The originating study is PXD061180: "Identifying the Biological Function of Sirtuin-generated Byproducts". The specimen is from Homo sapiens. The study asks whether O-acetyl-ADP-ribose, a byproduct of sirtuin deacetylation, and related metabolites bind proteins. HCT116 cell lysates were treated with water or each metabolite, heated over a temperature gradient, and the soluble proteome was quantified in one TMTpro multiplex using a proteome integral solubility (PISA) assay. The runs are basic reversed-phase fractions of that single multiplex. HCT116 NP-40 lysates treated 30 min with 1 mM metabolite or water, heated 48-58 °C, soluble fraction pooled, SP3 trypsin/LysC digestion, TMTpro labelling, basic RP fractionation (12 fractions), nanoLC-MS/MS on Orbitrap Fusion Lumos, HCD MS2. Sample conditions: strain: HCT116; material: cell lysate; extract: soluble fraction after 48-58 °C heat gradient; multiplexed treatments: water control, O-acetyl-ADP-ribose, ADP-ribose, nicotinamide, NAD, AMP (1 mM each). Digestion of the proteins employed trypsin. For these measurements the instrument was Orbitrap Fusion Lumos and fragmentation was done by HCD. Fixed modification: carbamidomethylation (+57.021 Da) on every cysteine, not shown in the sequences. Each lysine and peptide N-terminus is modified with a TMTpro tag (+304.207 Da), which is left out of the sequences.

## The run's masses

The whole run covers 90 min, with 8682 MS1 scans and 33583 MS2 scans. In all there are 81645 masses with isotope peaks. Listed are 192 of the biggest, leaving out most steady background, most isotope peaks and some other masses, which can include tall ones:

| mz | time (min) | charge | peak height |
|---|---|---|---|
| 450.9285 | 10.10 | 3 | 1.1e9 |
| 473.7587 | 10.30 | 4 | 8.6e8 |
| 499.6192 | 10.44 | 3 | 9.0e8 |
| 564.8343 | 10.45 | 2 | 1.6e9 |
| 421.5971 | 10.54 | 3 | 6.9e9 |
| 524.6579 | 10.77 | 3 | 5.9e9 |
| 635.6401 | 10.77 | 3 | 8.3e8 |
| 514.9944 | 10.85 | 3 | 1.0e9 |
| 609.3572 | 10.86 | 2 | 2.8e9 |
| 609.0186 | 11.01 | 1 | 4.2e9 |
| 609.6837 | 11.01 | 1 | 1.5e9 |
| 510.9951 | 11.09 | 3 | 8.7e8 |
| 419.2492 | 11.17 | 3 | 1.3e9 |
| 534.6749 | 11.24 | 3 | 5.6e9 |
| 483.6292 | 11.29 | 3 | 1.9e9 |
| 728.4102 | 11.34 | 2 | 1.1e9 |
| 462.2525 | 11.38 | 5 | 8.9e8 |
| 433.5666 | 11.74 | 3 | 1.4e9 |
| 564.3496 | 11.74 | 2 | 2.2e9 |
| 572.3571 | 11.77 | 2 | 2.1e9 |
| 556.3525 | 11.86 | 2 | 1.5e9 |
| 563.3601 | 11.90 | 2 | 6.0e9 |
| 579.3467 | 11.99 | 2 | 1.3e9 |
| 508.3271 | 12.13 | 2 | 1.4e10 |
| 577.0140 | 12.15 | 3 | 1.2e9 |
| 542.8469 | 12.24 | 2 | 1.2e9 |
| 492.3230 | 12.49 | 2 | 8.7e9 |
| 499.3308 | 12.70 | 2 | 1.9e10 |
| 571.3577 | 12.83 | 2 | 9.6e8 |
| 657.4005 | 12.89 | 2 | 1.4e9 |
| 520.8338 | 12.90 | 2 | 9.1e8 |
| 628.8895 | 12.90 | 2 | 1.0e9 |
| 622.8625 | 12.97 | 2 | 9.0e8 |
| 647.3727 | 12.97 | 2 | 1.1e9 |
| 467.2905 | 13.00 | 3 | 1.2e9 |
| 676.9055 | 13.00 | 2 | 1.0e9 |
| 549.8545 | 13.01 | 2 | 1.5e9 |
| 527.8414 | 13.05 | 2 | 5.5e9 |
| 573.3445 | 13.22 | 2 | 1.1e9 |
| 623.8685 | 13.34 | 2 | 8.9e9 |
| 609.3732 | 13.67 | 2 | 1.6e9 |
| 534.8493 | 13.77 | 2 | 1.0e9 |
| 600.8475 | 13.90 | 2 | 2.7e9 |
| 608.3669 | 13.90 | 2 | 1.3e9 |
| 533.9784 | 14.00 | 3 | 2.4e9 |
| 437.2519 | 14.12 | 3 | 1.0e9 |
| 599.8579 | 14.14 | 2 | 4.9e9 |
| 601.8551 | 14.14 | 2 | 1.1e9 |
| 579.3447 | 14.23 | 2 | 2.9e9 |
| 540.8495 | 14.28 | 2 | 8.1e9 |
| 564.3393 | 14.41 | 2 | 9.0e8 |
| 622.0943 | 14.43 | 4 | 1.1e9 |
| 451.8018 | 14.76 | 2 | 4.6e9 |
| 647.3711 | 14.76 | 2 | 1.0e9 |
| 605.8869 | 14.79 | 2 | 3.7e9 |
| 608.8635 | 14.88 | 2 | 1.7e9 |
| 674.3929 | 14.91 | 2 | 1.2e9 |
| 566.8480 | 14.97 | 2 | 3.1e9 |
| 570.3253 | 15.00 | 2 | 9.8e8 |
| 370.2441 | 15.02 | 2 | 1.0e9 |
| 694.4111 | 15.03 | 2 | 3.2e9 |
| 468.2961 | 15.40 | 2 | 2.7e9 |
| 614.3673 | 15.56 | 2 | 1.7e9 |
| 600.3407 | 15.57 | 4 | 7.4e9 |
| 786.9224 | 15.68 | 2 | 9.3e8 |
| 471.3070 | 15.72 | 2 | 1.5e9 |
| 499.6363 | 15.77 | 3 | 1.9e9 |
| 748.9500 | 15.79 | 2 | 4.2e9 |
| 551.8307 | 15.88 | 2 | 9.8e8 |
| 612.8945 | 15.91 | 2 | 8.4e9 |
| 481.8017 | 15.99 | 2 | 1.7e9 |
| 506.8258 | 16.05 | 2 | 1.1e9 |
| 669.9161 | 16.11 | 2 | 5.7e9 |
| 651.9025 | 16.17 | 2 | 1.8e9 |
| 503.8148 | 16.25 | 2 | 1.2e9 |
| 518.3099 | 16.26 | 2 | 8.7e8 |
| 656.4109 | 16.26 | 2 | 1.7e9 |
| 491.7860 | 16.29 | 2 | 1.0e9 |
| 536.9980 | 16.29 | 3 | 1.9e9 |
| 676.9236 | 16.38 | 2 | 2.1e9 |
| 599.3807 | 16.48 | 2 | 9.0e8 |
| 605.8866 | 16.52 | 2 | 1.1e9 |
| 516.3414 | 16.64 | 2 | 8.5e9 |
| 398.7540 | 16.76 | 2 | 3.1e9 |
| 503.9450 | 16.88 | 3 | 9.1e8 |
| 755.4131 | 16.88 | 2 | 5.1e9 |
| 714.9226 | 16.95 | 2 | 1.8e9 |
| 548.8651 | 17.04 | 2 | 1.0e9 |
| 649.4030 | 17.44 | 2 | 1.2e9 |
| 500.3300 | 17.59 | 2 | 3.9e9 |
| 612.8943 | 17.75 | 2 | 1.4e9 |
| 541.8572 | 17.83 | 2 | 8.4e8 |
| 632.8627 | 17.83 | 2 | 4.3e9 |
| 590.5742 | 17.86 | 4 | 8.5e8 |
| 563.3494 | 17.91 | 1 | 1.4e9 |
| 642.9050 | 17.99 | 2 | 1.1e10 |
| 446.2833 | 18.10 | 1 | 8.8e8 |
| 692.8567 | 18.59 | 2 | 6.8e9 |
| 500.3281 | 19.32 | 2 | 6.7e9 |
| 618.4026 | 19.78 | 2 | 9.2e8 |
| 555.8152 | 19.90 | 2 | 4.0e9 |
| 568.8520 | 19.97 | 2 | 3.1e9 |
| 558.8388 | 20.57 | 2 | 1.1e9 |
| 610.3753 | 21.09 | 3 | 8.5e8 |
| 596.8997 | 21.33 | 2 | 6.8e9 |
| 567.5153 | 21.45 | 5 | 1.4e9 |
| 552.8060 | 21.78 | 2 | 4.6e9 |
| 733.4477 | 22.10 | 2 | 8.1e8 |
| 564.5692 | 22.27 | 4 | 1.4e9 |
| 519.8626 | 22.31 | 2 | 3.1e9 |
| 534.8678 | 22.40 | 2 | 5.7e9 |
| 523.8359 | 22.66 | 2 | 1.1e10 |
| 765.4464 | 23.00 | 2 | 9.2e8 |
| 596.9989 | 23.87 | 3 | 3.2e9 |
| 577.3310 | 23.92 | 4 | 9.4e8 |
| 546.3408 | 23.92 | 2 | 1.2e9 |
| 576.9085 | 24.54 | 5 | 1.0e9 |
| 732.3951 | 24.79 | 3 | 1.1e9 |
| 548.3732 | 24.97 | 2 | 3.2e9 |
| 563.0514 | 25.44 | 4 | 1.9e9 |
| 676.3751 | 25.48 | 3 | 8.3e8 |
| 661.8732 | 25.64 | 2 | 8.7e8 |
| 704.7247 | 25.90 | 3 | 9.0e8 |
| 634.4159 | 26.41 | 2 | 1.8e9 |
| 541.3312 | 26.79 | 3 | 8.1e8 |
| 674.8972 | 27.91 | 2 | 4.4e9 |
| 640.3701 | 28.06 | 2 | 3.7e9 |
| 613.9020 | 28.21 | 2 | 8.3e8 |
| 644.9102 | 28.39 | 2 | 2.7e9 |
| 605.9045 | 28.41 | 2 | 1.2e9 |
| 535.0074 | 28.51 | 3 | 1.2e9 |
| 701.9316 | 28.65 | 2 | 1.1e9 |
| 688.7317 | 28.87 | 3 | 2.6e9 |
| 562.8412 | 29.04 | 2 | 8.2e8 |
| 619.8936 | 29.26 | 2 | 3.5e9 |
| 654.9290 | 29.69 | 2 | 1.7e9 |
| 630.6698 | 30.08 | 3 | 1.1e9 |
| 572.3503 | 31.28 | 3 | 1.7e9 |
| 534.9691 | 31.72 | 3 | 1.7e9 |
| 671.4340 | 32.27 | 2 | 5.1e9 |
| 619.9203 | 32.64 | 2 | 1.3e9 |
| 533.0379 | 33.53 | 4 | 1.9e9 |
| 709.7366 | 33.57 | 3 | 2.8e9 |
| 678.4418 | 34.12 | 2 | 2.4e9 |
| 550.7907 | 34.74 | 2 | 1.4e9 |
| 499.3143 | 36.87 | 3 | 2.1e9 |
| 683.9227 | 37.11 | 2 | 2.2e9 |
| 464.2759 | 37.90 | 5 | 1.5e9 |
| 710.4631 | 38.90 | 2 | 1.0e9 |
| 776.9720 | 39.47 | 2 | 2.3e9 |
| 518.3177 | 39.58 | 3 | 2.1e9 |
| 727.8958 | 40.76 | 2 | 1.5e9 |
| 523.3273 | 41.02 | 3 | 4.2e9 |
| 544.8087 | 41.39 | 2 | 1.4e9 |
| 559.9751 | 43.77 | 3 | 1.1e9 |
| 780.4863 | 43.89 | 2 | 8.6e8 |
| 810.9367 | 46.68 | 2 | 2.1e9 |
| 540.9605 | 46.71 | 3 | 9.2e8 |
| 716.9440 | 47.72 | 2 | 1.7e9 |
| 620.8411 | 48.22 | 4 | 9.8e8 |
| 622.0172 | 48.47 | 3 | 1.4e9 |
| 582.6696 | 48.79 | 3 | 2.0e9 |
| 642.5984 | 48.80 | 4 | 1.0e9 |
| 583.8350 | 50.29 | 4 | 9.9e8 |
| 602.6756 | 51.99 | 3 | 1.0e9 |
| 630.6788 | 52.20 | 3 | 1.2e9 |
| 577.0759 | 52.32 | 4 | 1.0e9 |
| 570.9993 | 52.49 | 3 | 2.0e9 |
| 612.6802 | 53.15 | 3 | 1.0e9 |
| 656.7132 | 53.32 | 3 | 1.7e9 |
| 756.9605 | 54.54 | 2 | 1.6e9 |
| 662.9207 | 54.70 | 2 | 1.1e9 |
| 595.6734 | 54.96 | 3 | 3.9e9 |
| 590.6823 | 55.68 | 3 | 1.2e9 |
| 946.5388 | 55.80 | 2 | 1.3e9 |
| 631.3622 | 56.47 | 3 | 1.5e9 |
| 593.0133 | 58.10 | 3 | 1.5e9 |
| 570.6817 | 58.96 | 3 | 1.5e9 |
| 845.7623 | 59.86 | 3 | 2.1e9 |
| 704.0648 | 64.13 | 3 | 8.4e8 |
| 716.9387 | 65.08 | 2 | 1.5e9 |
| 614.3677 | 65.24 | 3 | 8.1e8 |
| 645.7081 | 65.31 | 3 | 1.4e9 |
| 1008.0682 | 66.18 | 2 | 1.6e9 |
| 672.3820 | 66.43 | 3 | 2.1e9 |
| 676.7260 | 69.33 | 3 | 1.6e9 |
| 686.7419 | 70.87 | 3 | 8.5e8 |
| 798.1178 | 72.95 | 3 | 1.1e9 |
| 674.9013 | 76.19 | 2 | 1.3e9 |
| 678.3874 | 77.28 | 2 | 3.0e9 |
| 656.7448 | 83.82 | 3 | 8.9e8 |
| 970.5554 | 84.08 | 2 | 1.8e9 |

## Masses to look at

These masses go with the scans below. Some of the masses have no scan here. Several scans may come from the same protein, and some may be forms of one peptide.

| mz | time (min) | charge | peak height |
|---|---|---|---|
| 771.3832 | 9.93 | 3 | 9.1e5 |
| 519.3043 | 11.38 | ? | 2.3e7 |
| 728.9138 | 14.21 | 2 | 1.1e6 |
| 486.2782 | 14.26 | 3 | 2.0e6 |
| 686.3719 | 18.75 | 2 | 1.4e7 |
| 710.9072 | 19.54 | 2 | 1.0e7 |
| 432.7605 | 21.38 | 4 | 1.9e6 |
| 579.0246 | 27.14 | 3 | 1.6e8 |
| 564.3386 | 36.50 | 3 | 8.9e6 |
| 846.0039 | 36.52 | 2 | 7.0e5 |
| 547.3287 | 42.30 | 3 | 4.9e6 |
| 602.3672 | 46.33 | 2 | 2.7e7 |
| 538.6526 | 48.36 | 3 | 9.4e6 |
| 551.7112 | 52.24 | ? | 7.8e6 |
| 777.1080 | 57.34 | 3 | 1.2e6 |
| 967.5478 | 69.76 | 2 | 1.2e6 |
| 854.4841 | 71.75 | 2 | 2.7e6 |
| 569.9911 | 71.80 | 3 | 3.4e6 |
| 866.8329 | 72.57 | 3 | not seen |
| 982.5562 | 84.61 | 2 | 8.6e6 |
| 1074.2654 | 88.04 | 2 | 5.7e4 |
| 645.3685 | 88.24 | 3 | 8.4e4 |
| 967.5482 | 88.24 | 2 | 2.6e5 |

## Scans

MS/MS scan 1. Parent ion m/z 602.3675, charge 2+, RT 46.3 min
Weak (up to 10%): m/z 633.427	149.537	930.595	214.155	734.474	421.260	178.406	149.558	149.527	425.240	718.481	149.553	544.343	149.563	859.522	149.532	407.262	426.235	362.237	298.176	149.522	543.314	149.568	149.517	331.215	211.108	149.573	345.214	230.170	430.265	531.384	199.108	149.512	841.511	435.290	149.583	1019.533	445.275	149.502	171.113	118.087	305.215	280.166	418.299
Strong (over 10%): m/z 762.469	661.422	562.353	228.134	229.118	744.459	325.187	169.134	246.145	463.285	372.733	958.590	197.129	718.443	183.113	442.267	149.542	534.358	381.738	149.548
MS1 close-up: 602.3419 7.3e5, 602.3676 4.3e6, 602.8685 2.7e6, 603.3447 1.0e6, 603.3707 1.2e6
Rank 1: GTVVTPVQV (confidence 0.99)
Peak labels:
| m/z | ion |
|---|---|
| 118.087 | y1 |
| 169.134 | int PV-CO |
| 171.113 | int TP-CO |
| 197.129 | int PV |
| 199.108 | int TP |
| 228.134 | y2-H2O |
| 229.118 | y2-NH3 |
| 246.145 | y2 |
| 280.166 | int VTP-H2O |
| 298.176 | int VTP |
| 305.215 | intact tag |
| 325.187 | int PVQ |
| 345.214 | y3 |
| 362.237 | b1 |
| 425.240 | y4-NH3 |
| 426.235 | int TPVQ |
| 435.290 | a2 |
| 442.267 | y4 |
| 445.275 | b2-H2O |
| 463.285 | b2 |
| 534.358 | a3 |
| 543.314 | y5 |
| 544.343 | b3-H2O |
| 562.353 | b3 |
| 633.427 | a4 |
| 661.422 | b4 |
| 734.474 | a5 |
| 744.459 | b5-H2O |
| 762.469 | b5 |
| 841.511 | b6-H2O |
| 859.522 | b6 |
| 930.595 | a7 |
| 958.590 | b7 |

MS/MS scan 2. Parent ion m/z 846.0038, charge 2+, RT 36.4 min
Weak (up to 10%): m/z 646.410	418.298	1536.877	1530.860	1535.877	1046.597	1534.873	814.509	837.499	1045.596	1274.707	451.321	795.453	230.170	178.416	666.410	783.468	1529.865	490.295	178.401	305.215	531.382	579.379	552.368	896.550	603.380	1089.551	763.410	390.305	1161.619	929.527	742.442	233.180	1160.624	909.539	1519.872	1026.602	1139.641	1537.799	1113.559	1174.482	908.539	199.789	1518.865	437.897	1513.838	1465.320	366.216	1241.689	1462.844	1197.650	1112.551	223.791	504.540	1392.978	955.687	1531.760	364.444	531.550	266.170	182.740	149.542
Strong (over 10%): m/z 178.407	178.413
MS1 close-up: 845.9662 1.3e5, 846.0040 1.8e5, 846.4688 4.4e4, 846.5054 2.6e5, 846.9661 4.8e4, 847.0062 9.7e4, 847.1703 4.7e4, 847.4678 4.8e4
Rank 1: LIDHLENTK (confidence 0.99)
Peak labels:
| m/z | ion |
|---|---|
| 305.215 | intact tag |
| 390.305 | a1 |
| 418.298 | b1 |
| 451.321 | y1 |
| 531.382 | b2 |
| 552.368 | y2 |
| 646.410 | b3 |
| 666.410 | y3 |
| 783.468 | b4 |
| 795.453 | y4 |
| 896.550 | b5 |
| 908.539 | y5 |
| 909.539 | y5 iso1 |
| 1045.596 | y6 |
| 1046.597 | y6 iso1 |
| 1139.641 | b7 |
| 1160.624 | y7 |
| 1161.619 | y7 iso1 |

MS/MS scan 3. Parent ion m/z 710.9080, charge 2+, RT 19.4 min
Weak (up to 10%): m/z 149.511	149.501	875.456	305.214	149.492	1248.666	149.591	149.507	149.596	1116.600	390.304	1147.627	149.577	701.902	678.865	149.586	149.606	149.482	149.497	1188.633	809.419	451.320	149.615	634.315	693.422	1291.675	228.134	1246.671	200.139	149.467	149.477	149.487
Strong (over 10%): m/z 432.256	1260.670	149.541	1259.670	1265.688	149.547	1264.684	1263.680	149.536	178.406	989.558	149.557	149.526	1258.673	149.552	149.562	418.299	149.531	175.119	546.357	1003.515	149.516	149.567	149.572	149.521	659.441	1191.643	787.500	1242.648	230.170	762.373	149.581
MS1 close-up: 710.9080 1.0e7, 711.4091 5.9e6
Rank 1: LQIQSDTGVR (confidence 0.99)
Peak labels:
| m/z | ion |
|---|---|
| 175.119 | y1 |
| 305.214 | intact tag |
| 390.304 | a1 |
| 418.299 | b1 |
| 432.256 | y4 |
| 546.357 | b2 |
| 634.315 | y6 |
| 659.441 | b3 |
| 701.902 | parent-H2O(2+) |
| 762.373 | y7 |
| 787.500 | b4 |
| 875.456 | y8 |
| 989.558 | b6 |
| 1003.515 | y9 |
| 1147.627 | b8 |

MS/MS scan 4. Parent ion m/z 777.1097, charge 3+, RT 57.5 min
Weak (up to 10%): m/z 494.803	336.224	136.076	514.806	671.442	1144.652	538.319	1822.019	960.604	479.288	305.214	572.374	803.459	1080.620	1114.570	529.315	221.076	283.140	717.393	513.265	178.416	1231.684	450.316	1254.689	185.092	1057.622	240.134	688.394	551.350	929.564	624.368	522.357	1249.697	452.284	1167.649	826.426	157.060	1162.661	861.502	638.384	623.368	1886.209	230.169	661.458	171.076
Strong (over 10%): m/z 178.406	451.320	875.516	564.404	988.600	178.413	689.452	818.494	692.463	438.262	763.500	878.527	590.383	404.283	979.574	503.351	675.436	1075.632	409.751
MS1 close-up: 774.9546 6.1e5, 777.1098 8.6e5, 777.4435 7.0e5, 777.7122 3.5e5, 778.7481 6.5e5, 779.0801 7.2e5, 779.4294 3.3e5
Rank 1: VVSVEGLSSSTTDAQLK (confidence 0.99)
Peak labels:
| m/z | ion |
|---|---|
| 305.214 | intact tag |
| 404.283 | b1 |
| 451.320 | y1 |
| 503.351 | b2 |
| 564.404 | y2 |
| 572.374 | b3-H2O |
| 590.383 | b3 |
| 661.458 | a4 |
| 671.442 | b4-H2O |
| 675.436 | y3-NH3 |
| 689.452 | b4 |
| 692.463 | y3 |
| 763.500 | y4 |
| 818.494 | b5 |
| 861.502 | y5-NH3 |
| 875.516 | b6 |
| 878.527 | y5 |
| 960.604 | a7 |
| 979.574 | y6 |
| 988.600 | b7 |
| 1057.622 | b8-H2O |
| 1075.632 | b8 |
| 1080.620 | y7 |
| 1144.652 | b9-H2O |
| 1162.661 | b9 |
| 1167.649 | y8 |
| 1231.684 | b10-H2O |
| 1249.697 | b10 |
| 1254.689 | y9 |

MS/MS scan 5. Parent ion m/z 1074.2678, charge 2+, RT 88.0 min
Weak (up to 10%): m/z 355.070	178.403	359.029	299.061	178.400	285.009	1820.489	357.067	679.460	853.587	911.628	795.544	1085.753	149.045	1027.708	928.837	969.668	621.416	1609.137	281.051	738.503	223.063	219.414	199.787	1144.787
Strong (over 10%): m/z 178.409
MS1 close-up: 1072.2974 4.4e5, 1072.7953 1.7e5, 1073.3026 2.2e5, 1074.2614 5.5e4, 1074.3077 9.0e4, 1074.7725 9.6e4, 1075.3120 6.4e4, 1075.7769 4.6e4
Rank 1: unassigned

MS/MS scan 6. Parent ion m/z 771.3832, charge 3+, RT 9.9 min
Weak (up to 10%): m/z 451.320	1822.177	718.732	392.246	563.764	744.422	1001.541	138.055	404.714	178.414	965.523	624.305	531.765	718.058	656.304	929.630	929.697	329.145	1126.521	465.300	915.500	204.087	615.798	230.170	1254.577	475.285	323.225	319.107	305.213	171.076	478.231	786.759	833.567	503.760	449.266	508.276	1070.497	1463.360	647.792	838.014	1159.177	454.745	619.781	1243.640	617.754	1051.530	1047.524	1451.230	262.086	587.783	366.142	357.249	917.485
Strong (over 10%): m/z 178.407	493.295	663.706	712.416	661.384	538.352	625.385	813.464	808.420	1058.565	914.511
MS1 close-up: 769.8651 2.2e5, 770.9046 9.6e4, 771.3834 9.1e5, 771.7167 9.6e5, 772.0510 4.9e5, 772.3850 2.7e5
Rank 1: STPAM(ox)M(ox)NGQGSTTSSSK (confidence 0.99)
Peak labels:
| m/z | ion |
|---|---|
| 305.213 | intact tag |
| 319.107 | int M(ox)NG |
| 392.246 | b1 |
| 451.320 | y1 |
| 465.300 | a2 |
| 475.285 | b2-H2O |
| 493.295 | b2 |
| 538.352 | y2 |
| 625.385 | y3 |
| 661.384 | b4 |
| 712.416 | y4 |
| 744.422 | b5-CH4SO |
| 808.420 | b5 |
| 813.464 | y5 |
| 914.511 | y6 |
| 1001.541 | y7 |
| 1058.565 | y8 |
| 1126.521 | b8 |
| 1243.640 | y10 |
| 1254.577 | b9 |

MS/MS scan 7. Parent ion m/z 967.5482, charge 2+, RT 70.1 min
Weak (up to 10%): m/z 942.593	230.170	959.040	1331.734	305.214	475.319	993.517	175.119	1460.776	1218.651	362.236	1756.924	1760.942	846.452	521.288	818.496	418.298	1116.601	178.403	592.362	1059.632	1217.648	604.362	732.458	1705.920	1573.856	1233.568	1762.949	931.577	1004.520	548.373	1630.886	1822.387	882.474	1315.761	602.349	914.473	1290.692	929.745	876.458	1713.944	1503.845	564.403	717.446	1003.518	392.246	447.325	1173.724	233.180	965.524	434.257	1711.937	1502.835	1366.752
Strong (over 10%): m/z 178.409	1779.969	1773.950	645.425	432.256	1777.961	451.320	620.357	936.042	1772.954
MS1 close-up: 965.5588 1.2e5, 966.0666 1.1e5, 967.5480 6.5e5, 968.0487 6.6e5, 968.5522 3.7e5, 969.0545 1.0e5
Compared with scan 3, this peptide measures about 513.28 Da heavier. Shared peaks include scan 3's y1, y4 and y9. Shifted by that mass: scan 3's b1 to 931.577 (b6 here), b2 to 1059.632 (b7 here), b6 to 1502.835 (b11 here).
Rank 1: GIELTLQIQSDTGVR (confidence 0.99)
Peak labels:
| m/z | ion |
|---|---|
| 175.119 | y1 |
| 305.214 | intact tag |
| 362.236 | b1 |
| 432.256 | y4 |
| 447.325 | a2 |
| 475.319 | b2 |
| 604.362 | b3 |
| 717.446 | b4 |
| 818.496 | b5 |
| 931.577 | b6 |
| 959.040 | parent-NH3(2+) |
| 1003.518 | y9 |
| 1004.520 | y9 iso1 |
| 1059.632 | b7 |
| 1116.601 | y10 |
| 1217.648 | y11 |
| 1218.651 | y11 iso1 |
| 1502.835 | b11 |
| 1503.845 | b11 iso1 |

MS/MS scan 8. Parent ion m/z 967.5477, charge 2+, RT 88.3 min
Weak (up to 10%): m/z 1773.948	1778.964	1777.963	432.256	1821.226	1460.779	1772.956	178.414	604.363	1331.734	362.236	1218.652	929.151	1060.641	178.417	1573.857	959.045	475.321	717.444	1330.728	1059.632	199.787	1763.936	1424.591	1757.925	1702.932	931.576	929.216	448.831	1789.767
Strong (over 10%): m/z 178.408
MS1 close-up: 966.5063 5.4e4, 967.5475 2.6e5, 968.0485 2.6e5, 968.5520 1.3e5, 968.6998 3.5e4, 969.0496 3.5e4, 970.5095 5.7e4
The same precursor as scan 7, but 18 min later. Shared peaks include scan 7's b1, b2, b3, b4, b6, b7 and y4.
Rank 1: GIELTLQIQSDTGVR (confidence 0.90)
Peak labels:
| m/z | ion |
|---|---|
| 362.236 | b1 |
| 432.256 | y4 |
| 475.321 | b2 |
| 604.363 | b3 |
| 717.444 | b4 |
| 931.576 | b6 |
| 959.045 | parent-NH3(2+) |
| 1059.632 | b7 |
| 1060.641 | b7 iso1 |
| 1330.728 | y12 |
| 1331.734 | y12 iso1 |

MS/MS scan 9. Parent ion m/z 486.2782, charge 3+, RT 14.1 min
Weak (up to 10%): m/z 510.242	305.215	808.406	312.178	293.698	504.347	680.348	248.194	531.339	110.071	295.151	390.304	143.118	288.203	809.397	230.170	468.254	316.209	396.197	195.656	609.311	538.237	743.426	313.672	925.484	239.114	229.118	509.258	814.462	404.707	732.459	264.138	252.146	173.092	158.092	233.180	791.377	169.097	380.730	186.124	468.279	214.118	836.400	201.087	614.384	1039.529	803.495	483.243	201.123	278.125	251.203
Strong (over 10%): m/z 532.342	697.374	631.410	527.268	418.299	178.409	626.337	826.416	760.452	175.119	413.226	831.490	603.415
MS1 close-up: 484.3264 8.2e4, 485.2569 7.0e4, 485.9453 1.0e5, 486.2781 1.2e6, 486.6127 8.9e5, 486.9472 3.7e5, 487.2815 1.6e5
Rank 1: LNVEAVNTHR (confidence 0.99)
Peak labels:
| m/z | ion |
|---|---|
| 110.071 | immonium H |
| 158.092 | y1-NH3 |
| 173.092 | int EA-CO |
| 175.119 | y1 |
| 186.124 | int NV-CO |
| 201.087 | int EA |
| 201.123 | int VE-CO |
| 214.118 | int NV |
| 229.118 | int VE |
| 239.114 | int TH |
| 264.138 | y4(2+) |
| 295.151 | y2-NH3 |
| 305.215 | intact tag |
| 312.178 | y2 |
| 313.672 | y5(2+) |
| 390.304 | a1 |
| 396.197 | y3-NH3 |
| 404.707 | y7-H2O(2+) |
| 413.226 | y3 |
| 418.299 | b1 |
| 504.347 | a2 |
| 509.258 | y4-H2O |
| 510.242 | y4-NH3 |
| 527.268 | y4 |
| 532.342 | b2 |
| 603.415 | a3 |
| 609.311 | y5-NH3 |
| 614.384 | b3-NH3 |
| 626.337 | y5 |
| 631.410 | b3 |
| 680.348 | y6-NH3 |
| 697.374 | y6 |
| 732.459 | a4 |
| 743.426 | b4-NH3 |
| 760.452 | b4 |
| 803.495 | a5 |
| 808.406 | y7-H2O |
| 809.397 | y7-NH3 |
| 814.462 | b5-NH3 |
| 826.416 | y7 |
| 831.490 | b5 |
| 925.484 | y8 |
| 1039.529 | y9 |

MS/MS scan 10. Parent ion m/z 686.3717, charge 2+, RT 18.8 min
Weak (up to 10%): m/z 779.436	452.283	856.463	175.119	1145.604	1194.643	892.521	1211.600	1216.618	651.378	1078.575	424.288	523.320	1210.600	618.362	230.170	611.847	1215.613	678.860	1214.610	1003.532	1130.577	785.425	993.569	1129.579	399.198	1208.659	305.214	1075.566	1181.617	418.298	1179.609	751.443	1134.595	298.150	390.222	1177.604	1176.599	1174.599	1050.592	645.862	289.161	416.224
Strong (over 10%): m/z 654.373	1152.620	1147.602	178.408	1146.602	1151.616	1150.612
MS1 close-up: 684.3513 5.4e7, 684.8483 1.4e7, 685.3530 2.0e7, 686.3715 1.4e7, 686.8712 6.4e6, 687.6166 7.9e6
Rank 1: FAQQITGM(ox)R (confidence 0.90)
Peak labels:
| m/z | ion |
|---|---|
| 175.119 | y1 |
| 305.214 | intact tag |
| 416.224 | y4-CH4SO |
| 424.288 | a1 |
| 452.283 | b1 |
| 523.320 | b2 |
| 651.378 | b3 |
| 654.373 | parent-CH4SO(2+) |
| 751.443 | a4 |
| 779.436 | b4 |
| 785.425 | y7-CH4SO |
| 856.463 | y8-CH4SO |
| 892.521 | b5 |
| 993.569 | b6 |
| 1050.592 | b7 |
| 1179.609 | b8-H2O |

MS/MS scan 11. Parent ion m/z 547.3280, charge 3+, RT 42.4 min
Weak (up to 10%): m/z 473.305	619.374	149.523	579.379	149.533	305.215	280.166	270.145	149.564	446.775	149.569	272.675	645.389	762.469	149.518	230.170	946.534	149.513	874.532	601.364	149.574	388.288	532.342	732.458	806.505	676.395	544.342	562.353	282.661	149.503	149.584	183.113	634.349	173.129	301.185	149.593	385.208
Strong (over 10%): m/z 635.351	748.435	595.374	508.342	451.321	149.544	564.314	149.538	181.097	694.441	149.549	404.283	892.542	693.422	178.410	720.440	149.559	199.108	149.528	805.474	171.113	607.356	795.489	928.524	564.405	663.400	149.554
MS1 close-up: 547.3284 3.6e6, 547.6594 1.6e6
Rank 1: VCALPTVSGK (confidence 0.99)
Peak labels:
| m/z | ion |
|---|---|
| 171.113 | int PT-CO |
| 181.097 | int PT-H2O |
| 199.108 | int PT |
| 305.215 | intact tag |
| 385.208 | int PTVS |
| 404.283 | b1 |
| 446.775 | y6(2+) |
| 451.321 | y1 |
| 508.342 | y2 |
| 564.314 | b2 |
| 595.374 | y3 |
| 607.356 | a3 |
| 635.351 | b3 |
| 694.441 | y4 |
| 720.440 | a4 |
| 748.435 | b4 |
| 795.489 | y5 |
| 874.532 | y6-H2O |
| 892.542 | y6 |
| 928.524 | b6-H2O |
| 946.534 | b6 |

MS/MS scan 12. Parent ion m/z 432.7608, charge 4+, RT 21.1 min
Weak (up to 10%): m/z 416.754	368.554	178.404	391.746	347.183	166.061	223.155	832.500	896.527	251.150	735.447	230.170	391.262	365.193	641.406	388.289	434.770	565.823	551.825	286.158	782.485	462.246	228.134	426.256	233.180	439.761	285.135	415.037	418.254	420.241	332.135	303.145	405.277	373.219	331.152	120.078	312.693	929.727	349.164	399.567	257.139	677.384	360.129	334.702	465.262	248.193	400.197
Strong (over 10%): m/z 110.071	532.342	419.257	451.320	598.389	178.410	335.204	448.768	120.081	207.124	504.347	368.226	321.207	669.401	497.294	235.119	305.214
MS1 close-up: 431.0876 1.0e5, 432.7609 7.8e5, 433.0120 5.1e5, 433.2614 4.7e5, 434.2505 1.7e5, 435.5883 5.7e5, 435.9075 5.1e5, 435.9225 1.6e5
Rank 1: NIHINPHFK (confidence 0.99)
Peak labels:
| m/z | ion |
|---|---|
| 110.071 | immonium H |
| 120.081 | immonium F |
| 207.124 | int PH-CO |
| 223.155 | int IH-CO |
| 228.134 | int IN |
| 235.119 | int PH |
| 251.150 | int IH |
| 257.139 | int HF-CO |
| 285.135 | int HF |
| 305.214 | intact tag |
| 335.204 | b3(2+) |
| 349.164 | int NPH |
| 365.193 | int HIN |
| 368.226 | y3(2+) |
| 391.262 | a1 |
| 391.746 | b4(2+) |
| 399.567 | y7(3+) |
| 416.754 | y4(2+) |
| 419.257 | b1 |
| 439.761 | b5-H2O(2+) |
| 448.768 | b5(2+) |
| 451.320 | y1 |
| 462.246 | int HINP |
| 465.262 | y5-NH3(2+) |
| 497.294 | b6(2+) |
| 504.347 | a2 |
| 532.342 | b2 |
| 565.823 | b7(2+) |
| 598.389 | y2 |
| 641.406 | a3 |
| 669.401 | b3 |
| 735.447 | y3 |
| 782.485 | b4 |
| 832.500 | y4 |
| 896.527 | b5 |

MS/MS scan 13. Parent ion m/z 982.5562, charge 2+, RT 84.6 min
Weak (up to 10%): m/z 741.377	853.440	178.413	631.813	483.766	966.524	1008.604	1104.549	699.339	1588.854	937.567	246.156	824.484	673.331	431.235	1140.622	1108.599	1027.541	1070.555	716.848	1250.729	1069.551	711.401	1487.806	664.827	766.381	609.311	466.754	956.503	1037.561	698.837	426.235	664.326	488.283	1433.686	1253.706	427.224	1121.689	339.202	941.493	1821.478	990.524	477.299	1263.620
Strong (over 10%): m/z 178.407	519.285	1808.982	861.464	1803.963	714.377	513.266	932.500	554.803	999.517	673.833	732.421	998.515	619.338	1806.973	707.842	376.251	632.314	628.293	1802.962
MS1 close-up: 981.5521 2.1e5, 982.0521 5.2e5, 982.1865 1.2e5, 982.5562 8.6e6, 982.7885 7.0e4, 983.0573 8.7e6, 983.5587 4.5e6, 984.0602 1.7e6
Rank 1: ATSFLLALEPELEAR (confidence 0.99)
Peak labels:
| m/z | ion |
|---|---|
| 246.156 | y2 |
| 376.251 | b1 |
| 477.299 | b2 |
| 488.283 | y4 |
| 711.401 | b4 |
| 714.377 | y6 |
| 824.484 | b5 |
| 937.567 | b6 |
| 956.503 | y8 |
| 1008.604 | b7 |
| 1027.541 | y9 |
| 1121.689 | b8 |
| 1140.622 | y10 |
| 1250.729 | b9 |
| 1253.706 | y11 |
| 1487.806 | y13 |
| 1588.854 | y14 |

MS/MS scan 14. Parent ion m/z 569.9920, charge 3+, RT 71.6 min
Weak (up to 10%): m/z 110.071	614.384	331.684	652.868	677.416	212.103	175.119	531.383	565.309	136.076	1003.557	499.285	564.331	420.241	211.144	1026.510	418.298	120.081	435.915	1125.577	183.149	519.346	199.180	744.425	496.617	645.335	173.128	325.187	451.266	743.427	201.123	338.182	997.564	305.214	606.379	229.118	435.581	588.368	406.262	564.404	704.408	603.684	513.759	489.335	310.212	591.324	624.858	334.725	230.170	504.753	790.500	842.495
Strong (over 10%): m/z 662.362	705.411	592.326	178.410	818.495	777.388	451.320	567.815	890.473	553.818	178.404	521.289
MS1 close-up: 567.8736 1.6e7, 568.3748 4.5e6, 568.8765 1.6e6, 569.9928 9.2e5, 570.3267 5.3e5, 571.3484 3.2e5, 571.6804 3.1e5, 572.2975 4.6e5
Rank 1: DTALLLDPNIYR (confidence 0.99)
Peak labels:
| m/z | ion |
|---|---|
| 136.076 | immonium Y |
| 175.119 | y1 |
| 201.123 | int LD-CO |
| 212.103 | int PN |
| 229.118 | int LD |
| 305.214 | intact tag |
| 325.187 | int PNI |
| 331.684 | y5(2+) |
| 338.182 | y2 |
| 420.241 | b1 |
| 451.266 | y3 |
| 521.289 | b2 |
| 564.331 | a3 |
| 565.309 | y4 |
| 592.326 | b3 |
| 645.335 | y5-NH3 |
| 662.362 | y5 |
| 677.416 | a4 |
| 705.411 | b4 |
| 777.388 | y6 |
| 790.500 | a5 |
| 818.495 | b5 |
| 890.473 | y7 |
| 1003.557 | y8 |

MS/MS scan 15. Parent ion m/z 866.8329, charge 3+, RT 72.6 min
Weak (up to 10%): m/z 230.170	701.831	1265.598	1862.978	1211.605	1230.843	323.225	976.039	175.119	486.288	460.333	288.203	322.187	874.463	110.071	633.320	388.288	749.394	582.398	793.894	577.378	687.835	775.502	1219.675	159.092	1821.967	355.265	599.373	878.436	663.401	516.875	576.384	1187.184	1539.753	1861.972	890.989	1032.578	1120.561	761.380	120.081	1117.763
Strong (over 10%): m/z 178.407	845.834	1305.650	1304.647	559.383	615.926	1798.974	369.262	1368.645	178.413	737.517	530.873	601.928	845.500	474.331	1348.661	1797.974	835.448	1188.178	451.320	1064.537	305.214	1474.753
Rank 1: KPLLGLPSYM(ox)LQSEELR (confidence 0.99)
Peak labels:
| m/z | ion |
|---|---|
| 175.119 | y1 |
| 288.203 | y2 |
| 305.214 | intact tag |
| 369.262 | b1(2+) |
| 474.331 | b3(2+) |
| 530.873 | b4(2+) |
| 559.383 | b5(2+) |
| 615.926 | b6(2+) |
| 633.320 | y5 |
| 737.517 | b1 |
| 761.380 | y6 |
| 845.500 | parent-CH4SO(3+) |
| 874.463 | y7 |
| 1117.763 | b5 |
| 1120.561 | y9-CH4SO |
| 1230.843 | b6 |
| 1304.647 | y11-CH4SO |
| 1305.650 | y11-CH4SO iso1 |
| 1368.645 | y11 |
| 1474.753 | y13-CH4SO |
| 1797.974 | y16-CH4SO |
| 1798.974 | y16-CH4SO iso1 |
| 1861.972 | y16 |
| 1862.978 | y16 iso1 |

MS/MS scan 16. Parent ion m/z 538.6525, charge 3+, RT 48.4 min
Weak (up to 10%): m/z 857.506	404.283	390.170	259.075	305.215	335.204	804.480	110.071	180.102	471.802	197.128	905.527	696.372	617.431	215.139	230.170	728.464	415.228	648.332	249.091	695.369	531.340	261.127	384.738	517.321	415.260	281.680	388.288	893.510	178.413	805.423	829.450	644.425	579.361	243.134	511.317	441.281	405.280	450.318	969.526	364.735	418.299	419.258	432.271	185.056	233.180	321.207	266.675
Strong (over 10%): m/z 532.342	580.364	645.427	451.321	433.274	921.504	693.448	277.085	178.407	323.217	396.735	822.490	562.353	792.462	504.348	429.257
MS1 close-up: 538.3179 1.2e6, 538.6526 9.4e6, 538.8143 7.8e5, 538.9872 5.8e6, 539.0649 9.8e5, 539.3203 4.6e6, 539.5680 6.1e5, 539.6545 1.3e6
Rank 1: LNLM(ox)ELEK (confidence 0.60); alternatively LNLM(ox)LEEK (confidence 0.15)
Peak labels under the best match:
| m/z | ion |
|---|---|
| 215.139 | int EL-CO |
| 243.134 | int EL |
| 249.091 | int M(ox)E-CO |
| 259.075 | int M(ox)E-H2O |
| 261.127 | int LM(ox) |
| 277.085 | int M(ox)E |
| 281.680 | y2-H2O(2+) |
| 305.215 | intact tag |
| 390.170 | int LM(ox)E |
| 418.299 | b1 |
| 451.321 | y1 |
| 504.348 | a2 |
| 517.321 | parent-CH4SO(3+) |
| 532.342 | b2 |
| 562.353 | y2-H2O |
| 580.364 | y2 |
| 617.431 | a3 |
| 645.427 | b3 |
| 693.448 | y3 |
| 728.464 | b4-CH4SO |
| 792.462 | b4 |
| 804.480 | y4-H2O |
| 822.490 | y4 |
| 857.506 | b5-CH4SO |
| 893.510 | a5 |
| 905.527 | y5-CH4SO |
| 921.504 | b5 |
| 969.526 | y5 |

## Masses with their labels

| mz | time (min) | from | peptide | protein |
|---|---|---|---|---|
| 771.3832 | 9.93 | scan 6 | STPAM(ox)M(ox)NGQGSTTSSSK | AEBP2 |
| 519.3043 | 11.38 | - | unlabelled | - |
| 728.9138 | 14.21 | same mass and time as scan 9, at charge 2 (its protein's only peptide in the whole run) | LNVEAVNTHR | PFKFB2 (or a close relative) (rests on one peptide) |
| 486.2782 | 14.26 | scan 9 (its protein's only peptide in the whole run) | LNVEAVNTHR | PFKFB2 (or a close relative) (rests on one peptide) |
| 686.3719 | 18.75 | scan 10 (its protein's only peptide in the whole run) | FAQQITGM(ox)R | RAB12 (rests on one peptide) |
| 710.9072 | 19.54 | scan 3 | LQIQSDTGVR | SHMT1 |
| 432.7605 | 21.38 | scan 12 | NIHINPHFK | RBM33 |
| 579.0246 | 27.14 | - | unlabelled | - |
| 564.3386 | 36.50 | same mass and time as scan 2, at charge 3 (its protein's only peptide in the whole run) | LIDHLENTK | DDX47 (rests on one peptide) |
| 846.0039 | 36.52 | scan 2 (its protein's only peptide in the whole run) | LIDHLENTK | DDX47 (rests on one peptide) |
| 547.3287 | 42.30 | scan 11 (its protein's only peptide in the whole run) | VCALPTVSGK | CDC25C (rests on one peptide) |
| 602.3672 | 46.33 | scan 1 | GTVVTPVQV | RBM33 |
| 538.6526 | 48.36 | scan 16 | LNLM(ox)ELEK (uncertain) | - |
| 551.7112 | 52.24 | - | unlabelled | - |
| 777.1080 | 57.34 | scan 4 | VVSVEGLSSSTTDAQLK | RBM33 |
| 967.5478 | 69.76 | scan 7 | GIELTLQIQSDTGVR | SHMT1 |
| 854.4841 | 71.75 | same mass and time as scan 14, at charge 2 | DTALLLDPNIYR | AEBP2 |
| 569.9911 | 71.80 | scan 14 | DTALLLDPNIYR | AEBP2 |
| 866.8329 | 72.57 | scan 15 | KPLLGLPSYM(ox)LQSEELR | DNMBP |
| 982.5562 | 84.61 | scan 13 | ATSFLLALEPELEAR | RPN1 |
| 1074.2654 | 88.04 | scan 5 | unlabelled | - |
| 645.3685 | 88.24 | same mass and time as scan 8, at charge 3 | GIELTLQIQSDTGVR | SHMT1 |
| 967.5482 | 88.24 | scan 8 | GIELTLQIQSDTGVR | SHMT1 |

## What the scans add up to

- Scans 1, 4 and 12: 3 peptides of RNA-binding protein 33 (RBM33, Q96EV2). These scans cover residues 384-401 and 1099-1115 of its 1170 residues.
- Scans 3, 7 and 8: 2 peptides of Serine hydroxymethyltransferase, cytosolic (SHMT1, P34896). These scans cover residues 428-442 of its 483 residues.
- Scans 6 and 14: 2 peptides of Zinc finger protein AEBP2 (AEBP2, Q6ZN18). These scans cover residues 241-257 and 483-494 of its 517 residues.